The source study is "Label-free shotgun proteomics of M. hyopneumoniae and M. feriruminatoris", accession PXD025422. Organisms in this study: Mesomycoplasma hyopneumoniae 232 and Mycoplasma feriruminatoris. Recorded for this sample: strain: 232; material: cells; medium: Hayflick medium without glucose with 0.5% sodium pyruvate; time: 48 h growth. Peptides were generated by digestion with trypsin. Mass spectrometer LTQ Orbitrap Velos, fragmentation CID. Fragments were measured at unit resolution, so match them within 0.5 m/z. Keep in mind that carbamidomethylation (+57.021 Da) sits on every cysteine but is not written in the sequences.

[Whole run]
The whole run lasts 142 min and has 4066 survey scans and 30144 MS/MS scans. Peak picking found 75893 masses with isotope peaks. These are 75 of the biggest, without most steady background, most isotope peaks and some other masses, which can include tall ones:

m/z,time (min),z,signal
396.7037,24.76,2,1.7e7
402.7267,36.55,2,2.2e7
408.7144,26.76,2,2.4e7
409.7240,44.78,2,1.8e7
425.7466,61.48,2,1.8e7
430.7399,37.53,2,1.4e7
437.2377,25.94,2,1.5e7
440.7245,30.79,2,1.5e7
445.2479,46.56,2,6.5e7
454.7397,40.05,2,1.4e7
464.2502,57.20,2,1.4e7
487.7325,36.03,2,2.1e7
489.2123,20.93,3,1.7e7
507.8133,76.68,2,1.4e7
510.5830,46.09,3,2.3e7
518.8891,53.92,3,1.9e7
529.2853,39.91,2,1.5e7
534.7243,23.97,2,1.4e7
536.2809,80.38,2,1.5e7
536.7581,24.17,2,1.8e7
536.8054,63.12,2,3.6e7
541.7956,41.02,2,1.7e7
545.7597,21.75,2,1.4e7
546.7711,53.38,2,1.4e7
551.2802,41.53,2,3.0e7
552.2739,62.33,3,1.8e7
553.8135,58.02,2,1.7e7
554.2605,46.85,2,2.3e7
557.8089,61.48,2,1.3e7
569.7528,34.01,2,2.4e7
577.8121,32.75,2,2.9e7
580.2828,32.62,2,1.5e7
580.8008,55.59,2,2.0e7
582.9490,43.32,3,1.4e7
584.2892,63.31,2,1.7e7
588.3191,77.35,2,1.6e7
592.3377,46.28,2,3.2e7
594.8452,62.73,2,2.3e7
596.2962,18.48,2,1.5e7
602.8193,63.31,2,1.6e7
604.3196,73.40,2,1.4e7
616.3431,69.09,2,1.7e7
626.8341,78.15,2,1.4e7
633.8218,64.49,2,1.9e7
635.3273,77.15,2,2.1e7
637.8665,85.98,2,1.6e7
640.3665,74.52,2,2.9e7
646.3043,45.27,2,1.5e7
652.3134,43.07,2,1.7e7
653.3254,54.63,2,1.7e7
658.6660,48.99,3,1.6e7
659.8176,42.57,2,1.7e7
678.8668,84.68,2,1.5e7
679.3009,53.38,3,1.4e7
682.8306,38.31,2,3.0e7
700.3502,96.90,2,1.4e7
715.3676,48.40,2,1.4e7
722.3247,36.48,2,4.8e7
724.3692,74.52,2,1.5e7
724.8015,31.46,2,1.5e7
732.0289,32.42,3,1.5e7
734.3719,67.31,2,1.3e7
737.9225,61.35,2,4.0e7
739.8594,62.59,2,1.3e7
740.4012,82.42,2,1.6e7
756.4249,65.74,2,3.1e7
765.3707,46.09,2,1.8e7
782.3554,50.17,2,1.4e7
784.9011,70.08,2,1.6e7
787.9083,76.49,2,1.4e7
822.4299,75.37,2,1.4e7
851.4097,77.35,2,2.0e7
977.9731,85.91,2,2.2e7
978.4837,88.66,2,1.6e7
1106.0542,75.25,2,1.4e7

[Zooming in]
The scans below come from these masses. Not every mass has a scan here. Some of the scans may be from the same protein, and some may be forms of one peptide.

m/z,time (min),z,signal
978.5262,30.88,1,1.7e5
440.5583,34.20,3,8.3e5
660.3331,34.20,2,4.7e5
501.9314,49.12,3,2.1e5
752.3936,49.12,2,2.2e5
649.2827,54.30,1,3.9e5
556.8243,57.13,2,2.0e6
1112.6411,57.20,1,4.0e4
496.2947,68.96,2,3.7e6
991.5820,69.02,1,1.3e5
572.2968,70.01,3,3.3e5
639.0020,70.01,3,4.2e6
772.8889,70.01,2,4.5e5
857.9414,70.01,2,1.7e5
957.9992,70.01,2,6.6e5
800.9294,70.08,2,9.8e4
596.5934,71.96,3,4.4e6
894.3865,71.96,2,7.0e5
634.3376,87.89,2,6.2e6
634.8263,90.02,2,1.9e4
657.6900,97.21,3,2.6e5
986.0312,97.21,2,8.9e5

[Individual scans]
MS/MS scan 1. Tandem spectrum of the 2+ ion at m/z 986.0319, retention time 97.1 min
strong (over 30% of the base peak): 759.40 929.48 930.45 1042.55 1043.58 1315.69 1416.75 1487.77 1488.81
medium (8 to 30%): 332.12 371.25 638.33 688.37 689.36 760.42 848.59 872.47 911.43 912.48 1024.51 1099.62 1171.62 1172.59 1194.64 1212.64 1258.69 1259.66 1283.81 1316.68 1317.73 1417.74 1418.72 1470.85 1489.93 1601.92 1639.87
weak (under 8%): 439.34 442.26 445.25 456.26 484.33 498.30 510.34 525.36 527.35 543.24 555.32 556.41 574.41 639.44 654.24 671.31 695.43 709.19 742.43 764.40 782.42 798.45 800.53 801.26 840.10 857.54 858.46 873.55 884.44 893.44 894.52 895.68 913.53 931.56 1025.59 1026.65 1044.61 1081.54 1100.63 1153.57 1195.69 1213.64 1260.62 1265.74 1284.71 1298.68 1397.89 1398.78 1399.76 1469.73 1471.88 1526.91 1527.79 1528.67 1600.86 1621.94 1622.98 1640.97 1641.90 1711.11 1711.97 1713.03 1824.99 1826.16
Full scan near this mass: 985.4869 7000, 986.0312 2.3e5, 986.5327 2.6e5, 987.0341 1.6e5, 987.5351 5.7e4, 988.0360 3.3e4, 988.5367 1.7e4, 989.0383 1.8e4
Top hit: WALIATGSELGLANEIANK
ID confidence: 0.99
Protein: transketolase (tktA, Q600M4, Mesomycoplasma hyopneumoniae)
Annotated peaks: 332.12 (y3), 371.25 (b3), 445.25 (y4), 484.33 (b4), 527.35 (a5), 555.32 (b5), 574.41 (y5), 638.33 (b6-18), 639.44 (b6-18 isotope), 671.31 (y6-17), 688.37 (y6), 689.36 (y6 isotope), 695.43 (b7-18), 742.43 (y7-17), 759.40 (y7), 760.42 (y7 isotope), 782.42 (b8-18), 800.53 (b8), 848.59 (y17-18^2+), 857.54 (y17^2+), 872.47 (y8), 873.55 (y8 isotope), 911.43 (b9-18), 929.48 (y9), 930.45 (y9 isotope), 1024.51 (b10-18), 1042.55 (y10), 1043.58 (y10 isotope), 1081.54 (b11-18), 1099.62 (b11), 1100.63 (b11 isotope), 1153.57 (y11-18), 1171.62 (y11), 1172.59 (y11 isotope), 1194.64 (b12-18), 1195.69 (b12-18 isotope), 1212.64 (b12), 1213.64 (b12 isotope), 1258.69 (y12), 1259.66 (y12 isotope), 1265.74 (b13-18), 1283.81 (b13), 1284.71 (b13 isotope), 1298.68 (y13-17), 1315.69 (y13), 1316.68 (y13 isotope), 1397.89 (b14), 1398.78 (y14-18), 1416.75 (y14), 1417.74 (y14 isotope), 1469.73 (y15-18), 1487.77 (y15), 1488.81 (y15 isotope), 1526.91 (b15), 1527.79 (b15 isotope), 1600.86 (y16), 1601.92 (y16 isotope), 1621.94 (b16-18), 1639.87 (b16), 1640.97 (b16 isotope), 1824.99 (b18), 1826.16 (b18 isotope)

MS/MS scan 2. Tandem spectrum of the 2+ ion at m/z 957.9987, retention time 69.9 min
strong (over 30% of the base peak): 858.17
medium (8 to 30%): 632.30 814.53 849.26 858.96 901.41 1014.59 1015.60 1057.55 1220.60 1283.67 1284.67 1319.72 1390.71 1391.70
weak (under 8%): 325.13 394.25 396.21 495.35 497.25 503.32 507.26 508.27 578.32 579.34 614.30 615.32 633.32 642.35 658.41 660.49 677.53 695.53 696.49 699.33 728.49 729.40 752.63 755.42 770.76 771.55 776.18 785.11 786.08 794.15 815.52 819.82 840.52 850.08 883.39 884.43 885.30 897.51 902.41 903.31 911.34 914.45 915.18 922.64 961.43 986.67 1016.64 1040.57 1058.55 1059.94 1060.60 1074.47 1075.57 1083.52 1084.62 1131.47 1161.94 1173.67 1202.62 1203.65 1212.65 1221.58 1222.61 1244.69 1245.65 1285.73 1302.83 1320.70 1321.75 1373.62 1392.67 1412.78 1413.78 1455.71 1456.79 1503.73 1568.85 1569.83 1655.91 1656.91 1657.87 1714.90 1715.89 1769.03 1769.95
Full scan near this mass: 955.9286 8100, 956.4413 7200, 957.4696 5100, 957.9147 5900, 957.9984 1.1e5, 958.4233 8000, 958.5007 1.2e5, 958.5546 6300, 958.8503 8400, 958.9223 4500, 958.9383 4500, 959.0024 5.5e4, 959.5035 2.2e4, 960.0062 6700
Top hit: SLPNLAVYRPGDENELK
ID confidence: 0.99
Protein: transketolase (tktA, Q600M4, Mesomycoplasma hyopneumoniae)
Annotated peaks: 503.32 (y4), 507.26 (b5-18), 578.32 (b6-18), 614.30 (y5-18), 632.30 (y5), 633.32 (y5 isotope), 752.63 (y13^2+), 858.17 (y15^2+), 883.39 (y8-18), 901.41 (y8), 902.41 (y8 isotope), 1014.59 (b9), 1015.60 (b9 isotope), 1057.55 (y9), 1058.55 (y9 isotope), 1203.65 (y10-17), 1220.60 (y10), 1221.58 (y10 isotope), 1283.67 (b12), 1284.67 (b12 isotope), 1319.72 (y11), 1320.70 (y11 isotope), 1390.71 (y12), 1391.70 (y12 isotope), 1412.78 (b13), 1413.78 (b13 isotope), 1655.91 (b15), 1656.91 (b15 isotope), 1769.03 (b16), 1769.95 (b16 isotope)

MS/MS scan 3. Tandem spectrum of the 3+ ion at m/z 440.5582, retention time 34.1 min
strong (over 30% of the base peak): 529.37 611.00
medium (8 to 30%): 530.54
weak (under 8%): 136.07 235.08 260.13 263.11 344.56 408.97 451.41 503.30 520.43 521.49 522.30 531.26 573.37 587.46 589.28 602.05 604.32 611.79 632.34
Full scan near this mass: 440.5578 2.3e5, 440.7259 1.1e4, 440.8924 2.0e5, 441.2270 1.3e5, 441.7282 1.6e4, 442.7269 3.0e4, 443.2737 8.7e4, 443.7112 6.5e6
Top hit: VYRPGDENELK
ID confidence: 0.99
Protein: transketolase (tktA, Q600M4, Mesomycoplasma hyopneumoniae)
Annotated peaks: 136.07 (imm(Y)), 235.08 (a2), 260.13 (y2), 263.11 (b2), 503.30 (y4), 520.43 (y9-18^2+), 529.37 (y9^2+), 573.37 (b5), 611.00 (y10^2+), 632.34 (y5)

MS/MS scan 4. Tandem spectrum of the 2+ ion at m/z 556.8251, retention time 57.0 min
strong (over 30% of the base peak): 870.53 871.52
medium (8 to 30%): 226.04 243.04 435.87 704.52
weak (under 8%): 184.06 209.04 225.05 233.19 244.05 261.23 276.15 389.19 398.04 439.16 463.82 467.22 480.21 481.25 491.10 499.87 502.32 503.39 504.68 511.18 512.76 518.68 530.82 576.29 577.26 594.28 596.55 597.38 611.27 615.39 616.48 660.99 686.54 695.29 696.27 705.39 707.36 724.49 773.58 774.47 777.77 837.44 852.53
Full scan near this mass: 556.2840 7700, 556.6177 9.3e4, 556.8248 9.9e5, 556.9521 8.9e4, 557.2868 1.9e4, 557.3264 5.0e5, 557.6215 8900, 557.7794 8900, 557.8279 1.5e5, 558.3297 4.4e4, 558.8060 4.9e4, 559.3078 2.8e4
Top hit: NQPSALILTR
ID confidence: 0.99
Protein: transketolase (tktA, Q600M4, Mesomycoplasma hyopneumoniae)
Annotated peaks: 226.04 (b2-17), 243.04 (b2), 276.15 (y2), 389.19 (y3), 435.87 (y8^2+), 502.32 (y4), 503.39 (y4 isotope), 615.39 (y5), 616.48 (y5 isotope), 686.54 (y6), 707.36 (b7-17), 773.58 (y7), 774.47 (y7 isotope), 870.53 (y8), 871.52 (y8 isotope)

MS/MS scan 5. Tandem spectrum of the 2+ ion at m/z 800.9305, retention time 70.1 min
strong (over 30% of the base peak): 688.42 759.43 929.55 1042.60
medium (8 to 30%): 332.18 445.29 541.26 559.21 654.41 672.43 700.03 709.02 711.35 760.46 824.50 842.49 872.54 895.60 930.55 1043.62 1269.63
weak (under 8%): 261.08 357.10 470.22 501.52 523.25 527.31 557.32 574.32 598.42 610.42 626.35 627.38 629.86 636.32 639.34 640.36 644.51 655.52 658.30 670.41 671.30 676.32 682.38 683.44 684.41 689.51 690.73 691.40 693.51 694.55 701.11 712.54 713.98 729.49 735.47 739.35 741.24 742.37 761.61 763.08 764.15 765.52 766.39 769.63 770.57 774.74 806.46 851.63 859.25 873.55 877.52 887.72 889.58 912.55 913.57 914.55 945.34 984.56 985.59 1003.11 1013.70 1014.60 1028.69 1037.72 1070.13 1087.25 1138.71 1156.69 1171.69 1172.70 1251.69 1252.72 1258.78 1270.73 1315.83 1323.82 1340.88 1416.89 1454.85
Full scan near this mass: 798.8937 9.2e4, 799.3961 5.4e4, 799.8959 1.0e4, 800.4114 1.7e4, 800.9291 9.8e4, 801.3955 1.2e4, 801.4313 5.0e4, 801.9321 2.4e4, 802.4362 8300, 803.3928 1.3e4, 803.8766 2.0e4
Against scan 1, the neutral mass is about 370.20 Da lighter. Recurring here: scan 1's y5, y6, y7, y8, y9, y10, y11 and y12. Moved by the same mass: scan 1's b11 to 729.49 (b8 here), b12 to 842.49 (b9 here), b13 to 913.57 (b10 here), b15 to 1156.69 (b12 here), b16 to 1269.63 (b13 here).
Top hit: IATGSELGLANEIANK
ID confidence: 0.99
Protein: transketolase (tktA, Q600M4, Mesomycoplasma hyopneumoniae)
Annotated peaks: 332.18 (y3), 445.29 (y4), 541.26 (b6-18), 557.32 (y5-17), 559.21 (b6), 574.32 (y5), 654.41 (b7-18), 655.52 (b7-18 isotope), 670.41 (y6-18), 672.43 (b7), 688.42 (y6), 689.51 (y6 isotope), 700.03 (y14-18^2+), 709.02 (y14^2+), 711.35 (b8-18), 712.54 (b8-18 isotope), 729.49 (b8), 742.37 (y7-17), 759.43 (y7), 760.46 (y7 isotope), 824.50 (b9-18), 842.49 (b9), 872.54 (y8), 873.55 (y8 isotope), 895.60 (b10-18), 912.55 (y9-17), 913.57 (b10), 914.55 (b10 isotope), 929.55 (y9), 930.55 (y9 isotope), 1042.60 (y10), 1043.62 (y10 isotope), 1156.69 (b12), 1171.69 (y11), 1172.70 (y11 isotope), 1251.69 (b13-18), 1258.78 (y12), 1269.63 (b13), 1270.73 (b13 isotope), 1340.88 (b14), 1454.85 (b15)

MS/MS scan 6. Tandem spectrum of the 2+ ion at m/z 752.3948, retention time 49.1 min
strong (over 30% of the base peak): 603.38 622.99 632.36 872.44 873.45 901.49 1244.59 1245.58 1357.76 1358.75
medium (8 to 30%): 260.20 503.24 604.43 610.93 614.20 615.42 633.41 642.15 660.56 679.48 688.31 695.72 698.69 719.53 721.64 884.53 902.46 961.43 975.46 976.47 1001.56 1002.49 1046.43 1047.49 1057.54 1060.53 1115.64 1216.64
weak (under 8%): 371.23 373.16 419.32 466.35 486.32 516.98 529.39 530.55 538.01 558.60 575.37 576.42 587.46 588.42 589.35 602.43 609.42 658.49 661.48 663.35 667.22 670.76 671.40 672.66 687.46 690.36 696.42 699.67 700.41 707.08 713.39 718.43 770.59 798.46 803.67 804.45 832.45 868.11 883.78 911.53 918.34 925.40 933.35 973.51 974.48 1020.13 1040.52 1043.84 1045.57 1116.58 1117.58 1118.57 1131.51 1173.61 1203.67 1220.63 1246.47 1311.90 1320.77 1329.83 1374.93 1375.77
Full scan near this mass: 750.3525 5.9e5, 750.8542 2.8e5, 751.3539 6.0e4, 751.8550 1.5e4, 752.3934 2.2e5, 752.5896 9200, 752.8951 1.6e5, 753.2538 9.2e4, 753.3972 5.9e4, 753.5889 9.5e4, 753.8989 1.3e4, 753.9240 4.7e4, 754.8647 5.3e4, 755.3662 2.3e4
Relative to scan 3, this peptide measures about 184.12 Da heavier. Shared peaks include scan 3's y2, y4, y5 and y10^2+.
Top hit: LAVYRPGDENELK
ID confidence: 0.99
Protein: transketolase (tktA, Q600M4, Mesomycoplasma hyopneumoniae)
Annotated peaks: 260.20 (y2), 371.23 (y3-18), 419.32 (a4), 486.32 (y4-17), 503.24 (y4), 575.37 (a5), 603.38 (b5), 604.43 (b5 isotope), 610.93 (y10^2+), 622.99 (b11^2+), 632.36 (y5), 633.41 (y5 isotope), 660.56 (y11^2+), 679.48 (b12^2+), 700.41 (b6), 804.45 (y7), 872.44 (b8), 873.45 (b8 isotope), 901.49 (y8), 902.46 (y8 isotope), 973.51 (a9), 1001.56 (b9), 1002.49 (b9 isotope), 1040.52 (y9-17), 1057.54 (y9), 1115.64 (b10), 1116.58 (b10 isotope), 1203.67 (y10-17), 1216.64 (a11), 1220.63 (y10), 1244.59 (b11), 1245.58 (b11 isotope), 1357.76 (b12), 1358.75 (b12 isotope)

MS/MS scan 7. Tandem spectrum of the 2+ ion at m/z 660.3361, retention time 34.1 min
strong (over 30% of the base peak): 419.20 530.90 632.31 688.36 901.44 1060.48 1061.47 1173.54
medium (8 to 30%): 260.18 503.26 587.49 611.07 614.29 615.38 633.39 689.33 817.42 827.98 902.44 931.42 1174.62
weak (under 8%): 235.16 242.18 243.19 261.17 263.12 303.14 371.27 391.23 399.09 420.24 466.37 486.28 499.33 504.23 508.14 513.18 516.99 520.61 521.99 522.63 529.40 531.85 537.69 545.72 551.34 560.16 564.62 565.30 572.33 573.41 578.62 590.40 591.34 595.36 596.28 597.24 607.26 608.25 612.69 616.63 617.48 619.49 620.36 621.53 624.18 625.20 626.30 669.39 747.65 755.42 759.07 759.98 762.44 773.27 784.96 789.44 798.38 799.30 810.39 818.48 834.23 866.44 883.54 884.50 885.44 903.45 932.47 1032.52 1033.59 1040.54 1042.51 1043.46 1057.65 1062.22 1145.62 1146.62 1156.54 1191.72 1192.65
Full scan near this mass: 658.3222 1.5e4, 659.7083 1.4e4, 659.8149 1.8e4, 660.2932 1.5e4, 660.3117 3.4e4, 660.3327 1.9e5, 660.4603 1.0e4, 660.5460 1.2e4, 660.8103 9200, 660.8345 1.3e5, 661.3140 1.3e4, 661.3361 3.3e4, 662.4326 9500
The same neutral mass as scan 3, at another charge and at about the same time. Recurring here: scan 3's b2, y2, y4, y5 and y10^2+.
Top hit: VYRPGDENELK
ID confidence: 0.99
Protein: transketolase (tktA, Q600M4, Mesomycoplasma hyopneumoniae)
Annotated peaks: 235.16 (a2), 242.18 (y2-18), 260.18 (y2), 263.12 (b2), 391.23 (a3), 419.20 (b3), 420.24 (b3 isotope), 486.28 (y4-17), 499.33 (b4-17), 503.26 (y4), 504.23 (y4 isotope), 530.90 (b9^2+), 587.49 (b10^2+), 611.07 (y10^2+), 614.29 (y5-18), 632.31 (y5), 633.39 (y5 isotope), 688.36 (b6), 689.33 (b6 isotope), 817.42 (b7), 818.48 (b7 isotope), 901.44 (y8), 902.44 (y8 isotope), 931.42 (b8), 932.47 (b8 isotope), 1040.54 (y9-17), 1042.51 (b9-18), 1043.46 (b9-17), 1060.48 (b9), 1061.47 (b9 isotope), 1156.54 (b10-17), 1173.54 (b10), 1174.62 (b10 isotope)

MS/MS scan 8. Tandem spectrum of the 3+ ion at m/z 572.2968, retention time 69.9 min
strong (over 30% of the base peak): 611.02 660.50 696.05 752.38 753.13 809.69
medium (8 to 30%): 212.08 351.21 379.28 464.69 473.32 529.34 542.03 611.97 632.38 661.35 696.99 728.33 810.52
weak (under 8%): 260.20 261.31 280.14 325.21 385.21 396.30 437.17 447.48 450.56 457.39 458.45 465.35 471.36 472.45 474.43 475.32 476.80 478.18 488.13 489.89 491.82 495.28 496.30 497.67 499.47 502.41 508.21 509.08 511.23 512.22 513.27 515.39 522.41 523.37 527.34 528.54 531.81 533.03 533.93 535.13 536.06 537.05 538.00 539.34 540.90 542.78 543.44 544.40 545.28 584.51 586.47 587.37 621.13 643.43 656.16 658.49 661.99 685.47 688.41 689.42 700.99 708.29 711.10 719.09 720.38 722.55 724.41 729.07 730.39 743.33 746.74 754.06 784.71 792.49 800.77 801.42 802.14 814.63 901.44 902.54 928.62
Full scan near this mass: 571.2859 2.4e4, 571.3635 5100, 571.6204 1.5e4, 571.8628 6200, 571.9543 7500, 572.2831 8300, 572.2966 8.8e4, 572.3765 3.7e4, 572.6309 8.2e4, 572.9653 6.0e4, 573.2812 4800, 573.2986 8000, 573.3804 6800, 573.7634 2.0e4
Compared with scan 2, this peptide measures about 200.11 Da lighter. The two peak together, so the shorter may have broken off the longer in the ion source. Recurring here: that scan's y5, y8 and y13^2+.
Top hit: PNLAVYRPGDENELK
ID confidence: 0.99
Protein: transketolase (tktA, Q600M4, Mesomycoplasma hyopneumoniae)
Annotated peaks: 212.08 (b2), 260.20 (y2), 325.21 (b3), 379.28 (b4-17), 396.30 (b4), 464.69 (y12^3+), 495.28 (b5), 529.34 (y9^2+), 611.02 (y10^2+), 632.38 (y5), 660.50 (y11^2+), 696.05 (y12^2+), 728.33 (b13^2+), 752.38 (y13^2+), 809.69 (y14^2+), 901.44 (y8), 902.54 (y8 isotope)

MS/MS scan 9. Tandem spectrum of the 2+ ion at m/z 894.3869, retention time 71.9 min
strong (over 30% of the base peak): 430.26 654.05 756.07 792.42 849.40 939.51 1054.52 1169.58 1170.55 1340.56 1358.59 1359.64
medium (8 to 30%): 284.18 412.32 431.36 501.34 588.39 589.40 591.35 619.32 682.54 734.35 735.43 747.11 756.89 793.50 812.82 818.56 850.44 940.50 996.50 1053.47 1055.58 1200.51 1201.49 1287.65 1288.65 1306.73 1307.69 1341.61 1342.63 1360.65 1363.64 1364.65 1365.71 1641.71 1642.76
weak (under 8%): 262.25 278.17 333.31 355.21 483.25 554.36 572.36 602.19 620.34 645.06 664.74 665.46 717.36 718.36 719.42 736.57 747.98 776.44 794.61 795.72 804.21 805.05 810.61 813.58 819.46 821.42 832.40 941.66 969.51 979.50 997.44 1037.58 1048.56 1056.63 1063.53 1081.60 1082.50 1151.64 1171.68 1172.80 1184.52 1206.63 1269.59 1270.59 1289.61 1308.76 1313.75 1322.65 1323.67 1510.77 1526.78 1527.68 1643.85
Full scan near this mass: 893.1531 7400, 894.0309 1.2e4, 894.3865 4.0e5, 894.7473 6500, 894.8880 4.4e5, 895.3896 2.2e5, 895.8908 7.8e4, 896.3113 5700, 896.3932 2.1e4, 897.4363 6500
Top hit: YNFGHDDFGFSAPADK
ID confidence: 0.99
Protein: transketolase (tktA, Q600M4, Mesomycoplasma hyopneumoniae)
Annotated peaks: 262.25 (y2), 278.17 (b2), 333.31 (y3), 412.32 (y4-18), 430.26 (y4), 431.36 (y4 isotope), 483.25 (y5-18), 501.34 (y5), 588.39 (y6), 589.40 (y6 isotope), 591.35 (a5), 602.19 (b5-17), 619.32 (b5), 620.34 (b5 isotope), 654.05 (y12^2+), 682.54 (y13^2+), 734.35 (b6), 735.43 (y7), 736.57 (y7 isotope), 747.11 (y14-18^2+), 756.07 (y14^2+), 792.42 (y8), 793.50 (y8 isotope), 832.40 (b7-17), 849.40 (b7), 850.44 (b7 isotope), 939.51 (y9), 940.50 (y9 isotope), 979.50 (b8-17), 996.50 (b8), 997.44 (b8 isotope), 1037.58 (y10-17), 1053.47 (b9), 1054.52 (y10), 1055.58 (y10 isotope), 1151.64 (y11-18), 1169.58 (y11), 1170.55 (y11 isotope), 1200.51 (b10), 1201.49 (b10 isotope), 1269.59 (b11-18), 1270.59 (b11-17), 1287.65 (b11), 1306.73 (y12), 1307.69 (y12 isotope), 1340.56 (b12-18), 1358.59 (b12), 1359.64 (b12 isotope), 1363.64 (y13), 1364.65 (y13 isotope), 1510.77 (y14), 1526.78 (b14), 1641.71 (b15), 1642.76 (b15 isotope)

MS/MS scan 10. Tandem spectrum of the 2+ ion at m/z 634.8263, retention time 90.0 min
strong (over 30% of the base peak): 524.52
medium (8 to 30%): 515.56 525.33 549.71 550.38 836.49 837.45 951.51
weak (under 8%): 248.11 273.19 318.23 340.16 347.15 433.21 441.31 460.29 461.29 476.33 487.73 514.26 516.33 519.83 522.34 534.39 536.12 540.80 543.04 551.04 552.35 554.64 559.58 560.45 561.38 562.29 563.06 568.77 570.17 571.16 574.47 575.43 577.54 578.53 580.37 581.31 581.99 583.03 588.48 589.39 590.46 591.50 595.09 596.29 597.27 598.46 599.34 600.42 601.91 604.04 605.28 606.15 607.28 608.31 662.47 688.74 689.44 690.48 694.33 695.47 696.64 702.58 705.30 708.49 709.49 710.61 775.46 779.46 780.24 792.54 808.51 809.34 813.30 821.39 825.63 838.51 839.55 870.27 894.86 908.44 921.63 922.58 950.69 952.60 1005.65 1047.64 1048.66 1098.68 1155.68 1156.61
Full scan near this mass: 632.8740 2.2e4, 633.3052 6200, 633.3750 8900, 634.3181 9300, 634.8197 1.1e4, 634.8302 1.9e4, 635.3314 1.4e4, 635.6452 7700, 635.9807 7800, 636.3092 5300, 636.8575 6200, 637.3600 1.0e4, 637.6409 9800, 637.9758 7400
Top hit: IGFN(+0.98)FDNLVTK
ID confidence: 0.90
Protein: transketolase (tktA, Q600M4, Mesomycoplasma hyopneumoniae)
Annotated peaks: 347.15 (y3), 433.21 (b4), 460.29 (y4), 461.29 (y4 isotope), 549.71 (y9^2+), 574.47 (y5), 578.53 (y10^2+), 689.44 (y6), 690.48 (y6 isotope), 836.49 (y7), 951.51 (y8), 952.60 (y8 isotope), 1155.68 (y10), 1156.61 (y10 isotope)

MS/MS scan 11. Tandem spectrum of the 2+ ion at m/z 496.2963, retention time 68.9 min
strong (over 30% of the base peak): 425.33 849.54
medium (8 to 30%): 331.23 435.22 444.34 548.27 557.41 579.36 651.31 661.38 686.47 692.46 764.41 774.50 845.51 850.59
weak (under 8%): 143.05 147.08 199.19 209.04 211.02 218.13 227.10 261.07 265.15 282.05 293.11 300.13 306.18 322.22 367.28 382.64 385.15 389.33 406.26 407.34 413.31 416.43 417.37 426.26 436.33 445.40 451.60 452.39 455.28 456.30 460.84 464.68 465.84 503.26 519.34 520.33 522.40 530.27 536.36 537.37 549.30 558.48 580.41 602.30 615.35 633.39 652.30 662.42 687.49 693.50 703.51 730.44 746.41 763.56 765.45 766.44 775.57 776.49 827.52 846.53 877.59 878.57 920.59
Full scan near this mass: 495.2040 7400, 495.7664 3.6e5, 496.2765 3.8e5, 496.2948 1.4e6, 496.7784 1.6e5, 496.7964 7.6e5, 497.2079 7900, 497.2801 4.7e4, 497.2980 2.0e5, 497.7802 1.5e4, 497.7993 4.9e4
Top hit: AAYELILAK
ID confidence: 0.99
Protein: transketolase (tktA, Q600M4, Mesomycoplasma hyopneumoniae)
Annotated peaks: 218.13 (y2), 306.18 (b3), 331.23 (y3), 425.33 (y7^2+), 435.22 (b4), 436.33 (b4 isotope), 444.34 (y4), 445.40 (y4 isotope), 460.84 (y8^2+), 520.33 (a5), 548.27 (b5), 549.30 (b5 isotope), 557.41 (y5), 558.48 (y5 isotope), 633.39 (a6), 661.38 (b6), 662.42 (b6 isotope), 686.47 (y6), 687.49 (y6 isotope), 774.50 (b7), 775.57 (b7 isotope), 845.51 (b8), 846.53 (b8 isotope), 849.54 (y7), 850.59 (y7 isotope), 920.59 (y8)

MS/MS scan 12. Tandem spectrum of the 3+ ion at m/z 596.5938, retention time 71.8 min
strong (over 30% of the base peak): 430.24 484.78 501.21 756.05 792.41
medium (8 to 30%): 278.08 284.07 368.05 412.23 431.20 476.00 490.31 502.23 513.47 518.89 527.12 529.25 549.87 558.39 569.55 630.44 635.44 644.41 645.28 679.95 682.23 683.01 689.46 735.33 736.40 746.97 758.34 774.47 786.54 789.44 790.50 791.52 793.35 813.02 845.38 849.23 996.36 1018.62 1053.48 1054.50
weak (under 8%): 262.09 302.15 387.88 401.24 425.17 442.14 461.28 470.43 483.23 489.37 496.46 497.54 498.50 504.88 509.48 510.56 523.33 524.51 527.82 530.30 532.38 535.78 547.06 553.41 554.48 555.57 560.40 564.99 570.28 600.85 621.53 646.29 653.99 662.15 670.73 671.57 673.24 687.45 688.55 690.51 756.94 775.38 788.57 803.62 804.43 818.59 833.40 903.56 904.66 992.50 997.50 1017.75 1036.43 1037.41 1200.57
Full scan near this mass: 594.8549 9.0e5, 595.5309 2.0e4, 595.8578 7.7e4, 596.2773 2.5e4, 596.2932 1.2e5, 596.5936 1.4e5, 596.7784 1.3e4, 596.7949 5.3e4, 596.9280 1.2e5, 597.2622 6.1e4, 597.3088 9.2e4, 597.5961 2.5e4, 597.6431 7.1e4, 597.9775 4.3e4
Same neutral mass as scan 9, in a different charge state and at about the same time. The peaks in common include scan 9's b10, y2, y4, y5, y7, y8, y13^2+ and y14^2+.
Top hit: YNFGHDDFGFSAPADK
ID confidence: 0.99
Protein: transketolase (tktA, Q600M4, Mesomycoplasma hyopneumoniae)
Annotated peaks: 262.09 (y2), 278.08 (b2), 412.23 (y4-18), 425.17 (b3), 430.24 (y4), 431.20 (y4 isotope), 483.23 (y5-18), 501.21 (y5), 502.23 (y5 isotope), 527.12 (b9^2+), 570.28 (y6-18), 600.85 (b10^2+), 635.44 (b11-18^2+), 644.41 (b11^2+), 679.95 (b12^2+), 682.23 (y13^2+), 735.33 (y7), 736.40 (y7 isotope), 746.97 (y14-18^2+), 756.05 (y14^2+), 792.41 (y8), 793.35 (y8 isotope), 813.02 (y15^2+), 849.23 (b7), 996.36 (b8), 997.50 (b8 isotope), 1053.48 (b9), 1200.57 (b10)

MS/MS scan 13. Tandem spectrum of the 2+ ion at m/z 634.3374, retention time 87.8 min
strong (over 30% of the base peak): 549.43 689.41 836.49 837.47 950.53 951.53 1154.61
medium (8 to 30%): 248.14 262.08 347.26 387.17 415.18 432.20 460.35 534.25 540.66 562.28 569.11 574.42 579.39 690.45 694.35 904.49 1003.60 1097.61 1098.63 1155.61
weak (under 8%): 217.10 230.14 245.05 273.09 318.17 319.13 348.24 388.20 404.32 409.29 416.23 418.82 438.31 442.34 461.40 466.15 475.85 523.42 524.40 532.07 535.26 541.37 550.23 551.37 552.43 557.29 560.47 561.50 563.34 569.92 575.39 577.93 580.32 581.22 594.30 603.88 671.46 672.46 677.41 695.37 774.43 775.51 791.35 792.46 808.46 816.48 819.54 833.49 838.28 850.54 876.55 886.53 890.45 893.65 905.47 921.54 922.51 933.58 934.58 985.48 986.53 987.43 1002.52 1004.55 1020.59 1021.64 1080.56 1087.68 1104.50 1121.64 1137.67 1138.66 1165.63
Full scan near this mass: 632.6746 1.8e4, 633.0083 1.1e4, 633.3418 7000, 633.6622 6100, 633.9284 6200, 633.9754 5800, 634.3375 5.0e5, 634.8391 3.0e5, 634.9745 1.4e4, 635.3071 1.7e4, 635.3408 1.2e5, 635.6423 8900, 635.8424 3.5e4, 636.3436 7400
Compared with scan 10, this peptide measures about 0.98 Da lighter. Shared peaks include that scan's y3, y4, y5, y6, y7 and y9^2+.
Top hit: IGFNFDNLVTK
ID confidence: 0.99
Protein: transketolase (tktA, Q600M4, Mesomycoplasma hyopneumoniae)
Annotated peaks: 230.14 (y2-18), 248.14 (y2), 318.17 (b3), 347.26 (y3), 404.32 (a4), 415.18 (b4-17), 416.23 (b4-17 isotope), 432.20 (b4), 460.35 (y4), 461.40 (y4 isotope), 549.43 (y9^2+), 551.37 (a5), 562.28 (b5-17), 563.34 (b5-17 isotope), 574.42 (y5), 575.39 (y5 isotope), 579.39 (b5), 580.32 (b5 isotope), 672.46 (y6-17), 677.41 (b6-17), 689.41 (y6), 690.45 (y6 isotope), 694.35 (b6), 695.37 (b6 isotope), 791.35 (b7-17), 792.46 (b7-17 isotope), 836.49 (y7), 837.47 (y7 isotope), 904.49 (b8-17), 905.47 (b8-17 isotope), 921.54 (b8), 933.58 (y8-17), 950.53 (y8), 951.53 (y8 isotope), 1002.52 (b9-18), 1003.60 (b9-17), 1004.55 (b9-17 isotope), 1020.59 (b9), 1021.64 (b9 isotope), 1080.56 (y9-17), 1097.61 (y9), 1098.63 (y9 isotope), 1104.50 (b10-17), 1121.64 (b10), 1137.67 (y10-17), 1138.66 (y10-17 isotope), 1154.61 (y10), 1155.61 (y10 isotope)

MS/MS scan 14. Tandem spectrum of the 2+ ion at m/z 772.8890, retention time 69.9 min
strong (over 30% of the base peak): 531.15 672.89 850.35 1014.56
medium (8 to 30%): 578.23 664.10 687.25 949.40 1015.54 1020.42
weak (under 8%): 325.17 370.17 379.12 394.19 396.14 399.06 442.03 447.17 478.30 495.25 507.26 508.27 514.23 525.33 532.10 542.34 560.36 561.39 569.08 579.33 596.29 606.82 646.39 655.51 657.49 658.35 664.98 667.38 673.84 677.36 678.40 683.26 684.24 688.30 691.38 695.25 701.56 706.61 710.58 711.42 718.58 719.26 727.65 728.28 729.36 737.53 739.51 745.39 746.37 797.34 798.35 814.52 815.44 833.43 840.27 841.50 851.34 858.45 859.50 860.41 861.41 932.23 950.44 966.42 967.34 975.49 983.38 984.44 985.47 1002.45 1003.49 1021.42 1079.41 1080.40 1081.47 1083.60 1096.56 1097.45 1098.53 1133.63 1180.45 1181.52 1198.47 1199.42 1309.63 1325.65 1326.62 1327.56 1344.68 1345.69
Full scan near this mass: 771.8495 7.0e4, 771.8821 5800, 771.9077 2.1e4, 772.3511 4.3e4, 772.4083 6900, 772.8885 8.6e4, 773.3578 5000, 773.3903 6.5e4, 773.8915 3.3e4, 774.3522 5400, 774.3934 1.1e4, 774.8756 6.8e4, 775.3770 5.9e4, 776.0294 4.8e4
Relative to scan 2, the neutral mass is about 370.22 Da lighter. The two peak together, so the shorter may have broken off the longer in the ion source. Shared peaks include that scan's b9. Shifted by that mass: that scan's y8 to 531.15 (y5 here), y9 to 687.25 (y6 here), y10 to 850.35 (y7 here), y11 to 949.40 (y8 here), y12 to 1020.42 (y9 here).
Top hit: SLPNLAVYRPGDEN
ID confidence: 0.99
Protein: transketolase (tktA, Q600M4, Mesomycoplasma hyopneumoniae)
Annotated peaks: 507.26 (b5-18), 514.23 (y5-17), 525.33 (b5), 531.15 (y5), 532.10 (y5 isotope), 578.23 (b6-18), 596.29 (b6), 664.10 (y12-18^2+), 672.89 (y12^2+), 677.36 (b7-18), 687.25 (y6), 688.30 (y6 isotope), 695.25 (b7), 850.35 (y7), 851.34 (y7 isotope), 858.45 (b8), 859.50 (b8 isotope), 949.40 (y8), 950.44 (y8 isotope), 1002.45 (y9-18), 1014.56 (b9), 1015.54 (b9 isotope), 1020.42 (y9), 1021.42 (y9 isotope), 1133.63 (y10), 1326.62 (y12-18), 1344.68 (y12), 1345.69 (y12 isotope)

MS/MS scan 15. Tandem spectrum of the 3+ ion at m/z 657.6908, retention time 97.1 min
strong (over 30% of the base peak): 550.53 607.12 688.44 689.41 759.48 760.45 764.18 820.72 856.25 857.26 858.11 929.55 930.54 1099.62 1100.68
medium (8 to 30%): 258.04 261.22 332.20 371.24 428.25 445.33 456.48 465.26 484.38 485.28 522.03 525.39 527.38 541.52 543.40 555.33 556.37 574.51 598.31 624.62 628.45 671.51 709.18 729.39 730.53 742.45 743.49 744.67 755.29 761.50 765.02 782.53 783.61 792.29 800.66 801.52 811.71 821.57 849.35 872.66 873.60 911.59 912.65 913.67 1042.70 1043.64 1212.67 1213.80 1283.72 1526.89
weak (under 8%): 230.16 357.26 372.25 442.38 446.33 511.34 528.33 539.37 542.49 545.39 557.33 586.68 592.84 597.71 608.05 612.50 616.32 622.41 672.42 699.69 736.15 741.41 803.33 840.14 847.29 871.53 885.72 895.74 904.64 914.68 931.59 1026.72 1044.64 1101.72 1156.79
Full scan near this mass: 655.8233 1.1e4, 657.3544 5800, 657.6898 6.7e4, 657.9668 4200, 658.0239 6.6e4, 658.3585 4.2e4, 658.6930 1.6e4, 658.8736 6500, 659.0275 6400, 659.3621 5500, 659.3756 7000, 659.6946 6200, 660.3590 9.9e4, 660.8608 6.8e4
The same neutral mass as scan 1, in a different charge state and at about the same time. Shared peaks include that scan's b13, b15, y3, y4, y5, y6, y7 and y8.
Top hit: WALIATGSELGLANEIANK
ID confidence: 0.99
Protein: transketolase (tktA, Q600M4, Mesomycoplasma hyopneumoniae)
Annotated peaks: 230.16 (a2), 258.04 (b2), 261.22 (y2), 332.20 (y3), 371.24 (b3), 372.25 (b3 isotope), 445.33 (y4), 446.33 (y4 isotope), 456.48 (b9-18^2+ or y9-18^2+), 465.26 (y9^2+ or b9^2+), 484.38 (b4), 485.28 (b4 isotope), 522.03 (y10^2+ or b10^2+), 527.38 (a5), 541.52 (b11-18^2+), 550.53 (b11^2+), 555.33 (b5), 574.51 (y5), 607.12 (b12^2+), 628.45 (a6), 688.44 (y6), 689.41 (y6 isotope), 709.18 (y14^2+), 741.41 (y7-18), 742.45 (y7-17), 743.49 (y7-17 isotope), 744.67 (y15^2+), 759.48 (y7), 760.45 (y7 isotope), 764.18 (b15^2+), 782.53 (b8-18), 811.71 (b16-18^2+), 820.72 (b16^2+), 856.25 (b17^2+), 872.66 (y8), 873.60 (y8 isotope), 929.55 (y9 or b9), 1042.70 (y10 or b10), 1099.62 (b11), 1100.68 (b11 isotope), 1212.67 (b12), 1213.80 (b12 isotope), 1283.72 (b13), 1526.89 (b15)

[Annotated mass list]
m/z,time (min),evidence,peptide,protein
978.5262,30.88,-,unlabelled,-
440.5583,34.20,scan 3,VYRPGDENELK,tktA
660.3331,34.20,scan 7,VYRPGDENELK,tktA
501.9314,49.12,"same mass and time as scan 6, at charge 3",LAVYRPGDENELK,tktA
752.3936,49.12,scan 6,LAVYRPGDENELK,tktA
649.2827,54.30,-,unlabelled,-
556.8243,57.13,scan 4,NQPSALILTR,tktA
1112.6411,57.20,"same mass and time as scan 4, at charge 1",NQPSALILTR,tktA
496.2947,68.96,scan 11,AAYELILAK,tktA
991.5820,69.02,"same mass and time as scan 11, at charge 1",AAYELILAK,tktA
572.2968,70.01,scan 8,PNLAVYRPGDENELK,tktA
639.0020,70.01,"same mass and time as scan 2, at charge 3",SLPNLAVYRPGDENELK,tktA
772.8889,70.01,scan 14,SLPNLAVYRPGDEN,tktA
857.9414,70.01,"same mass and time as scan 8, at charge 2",PNLAVYRPGDENELK,tktA
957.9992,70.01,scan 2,SLPNLAVYRPGDENELK,tktA
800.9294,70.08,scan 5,IATGSELGLANEIANK,tktA
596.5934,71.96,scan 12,YNFGHDDFGFSAPADK,tktA
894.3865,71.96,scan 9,YNFGHDDFGFSAPADK,tktA
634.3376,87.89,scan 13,IGFNFDNLVTK,tktA
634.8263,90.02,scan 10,IGFN(+0.98)FDNLVTK,tktA
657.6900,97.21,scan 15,WALIATGSELGLANEIANK,tktA
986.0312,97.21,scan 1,WALIATGSELGLANEIANK,tktA

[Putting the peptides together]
- Scans 1, 2, 3, 4, 5, 6, 7, 8, 9, 10, 11, 12, 13, 14 and 15: 11 peptides of transketolase (tktA, Q600M4, Mesomycoplasma hyopneumoniae). These scans cover residues 459-484, 486-495, 522-540, 579-594 and 599-609 of its 615 residues.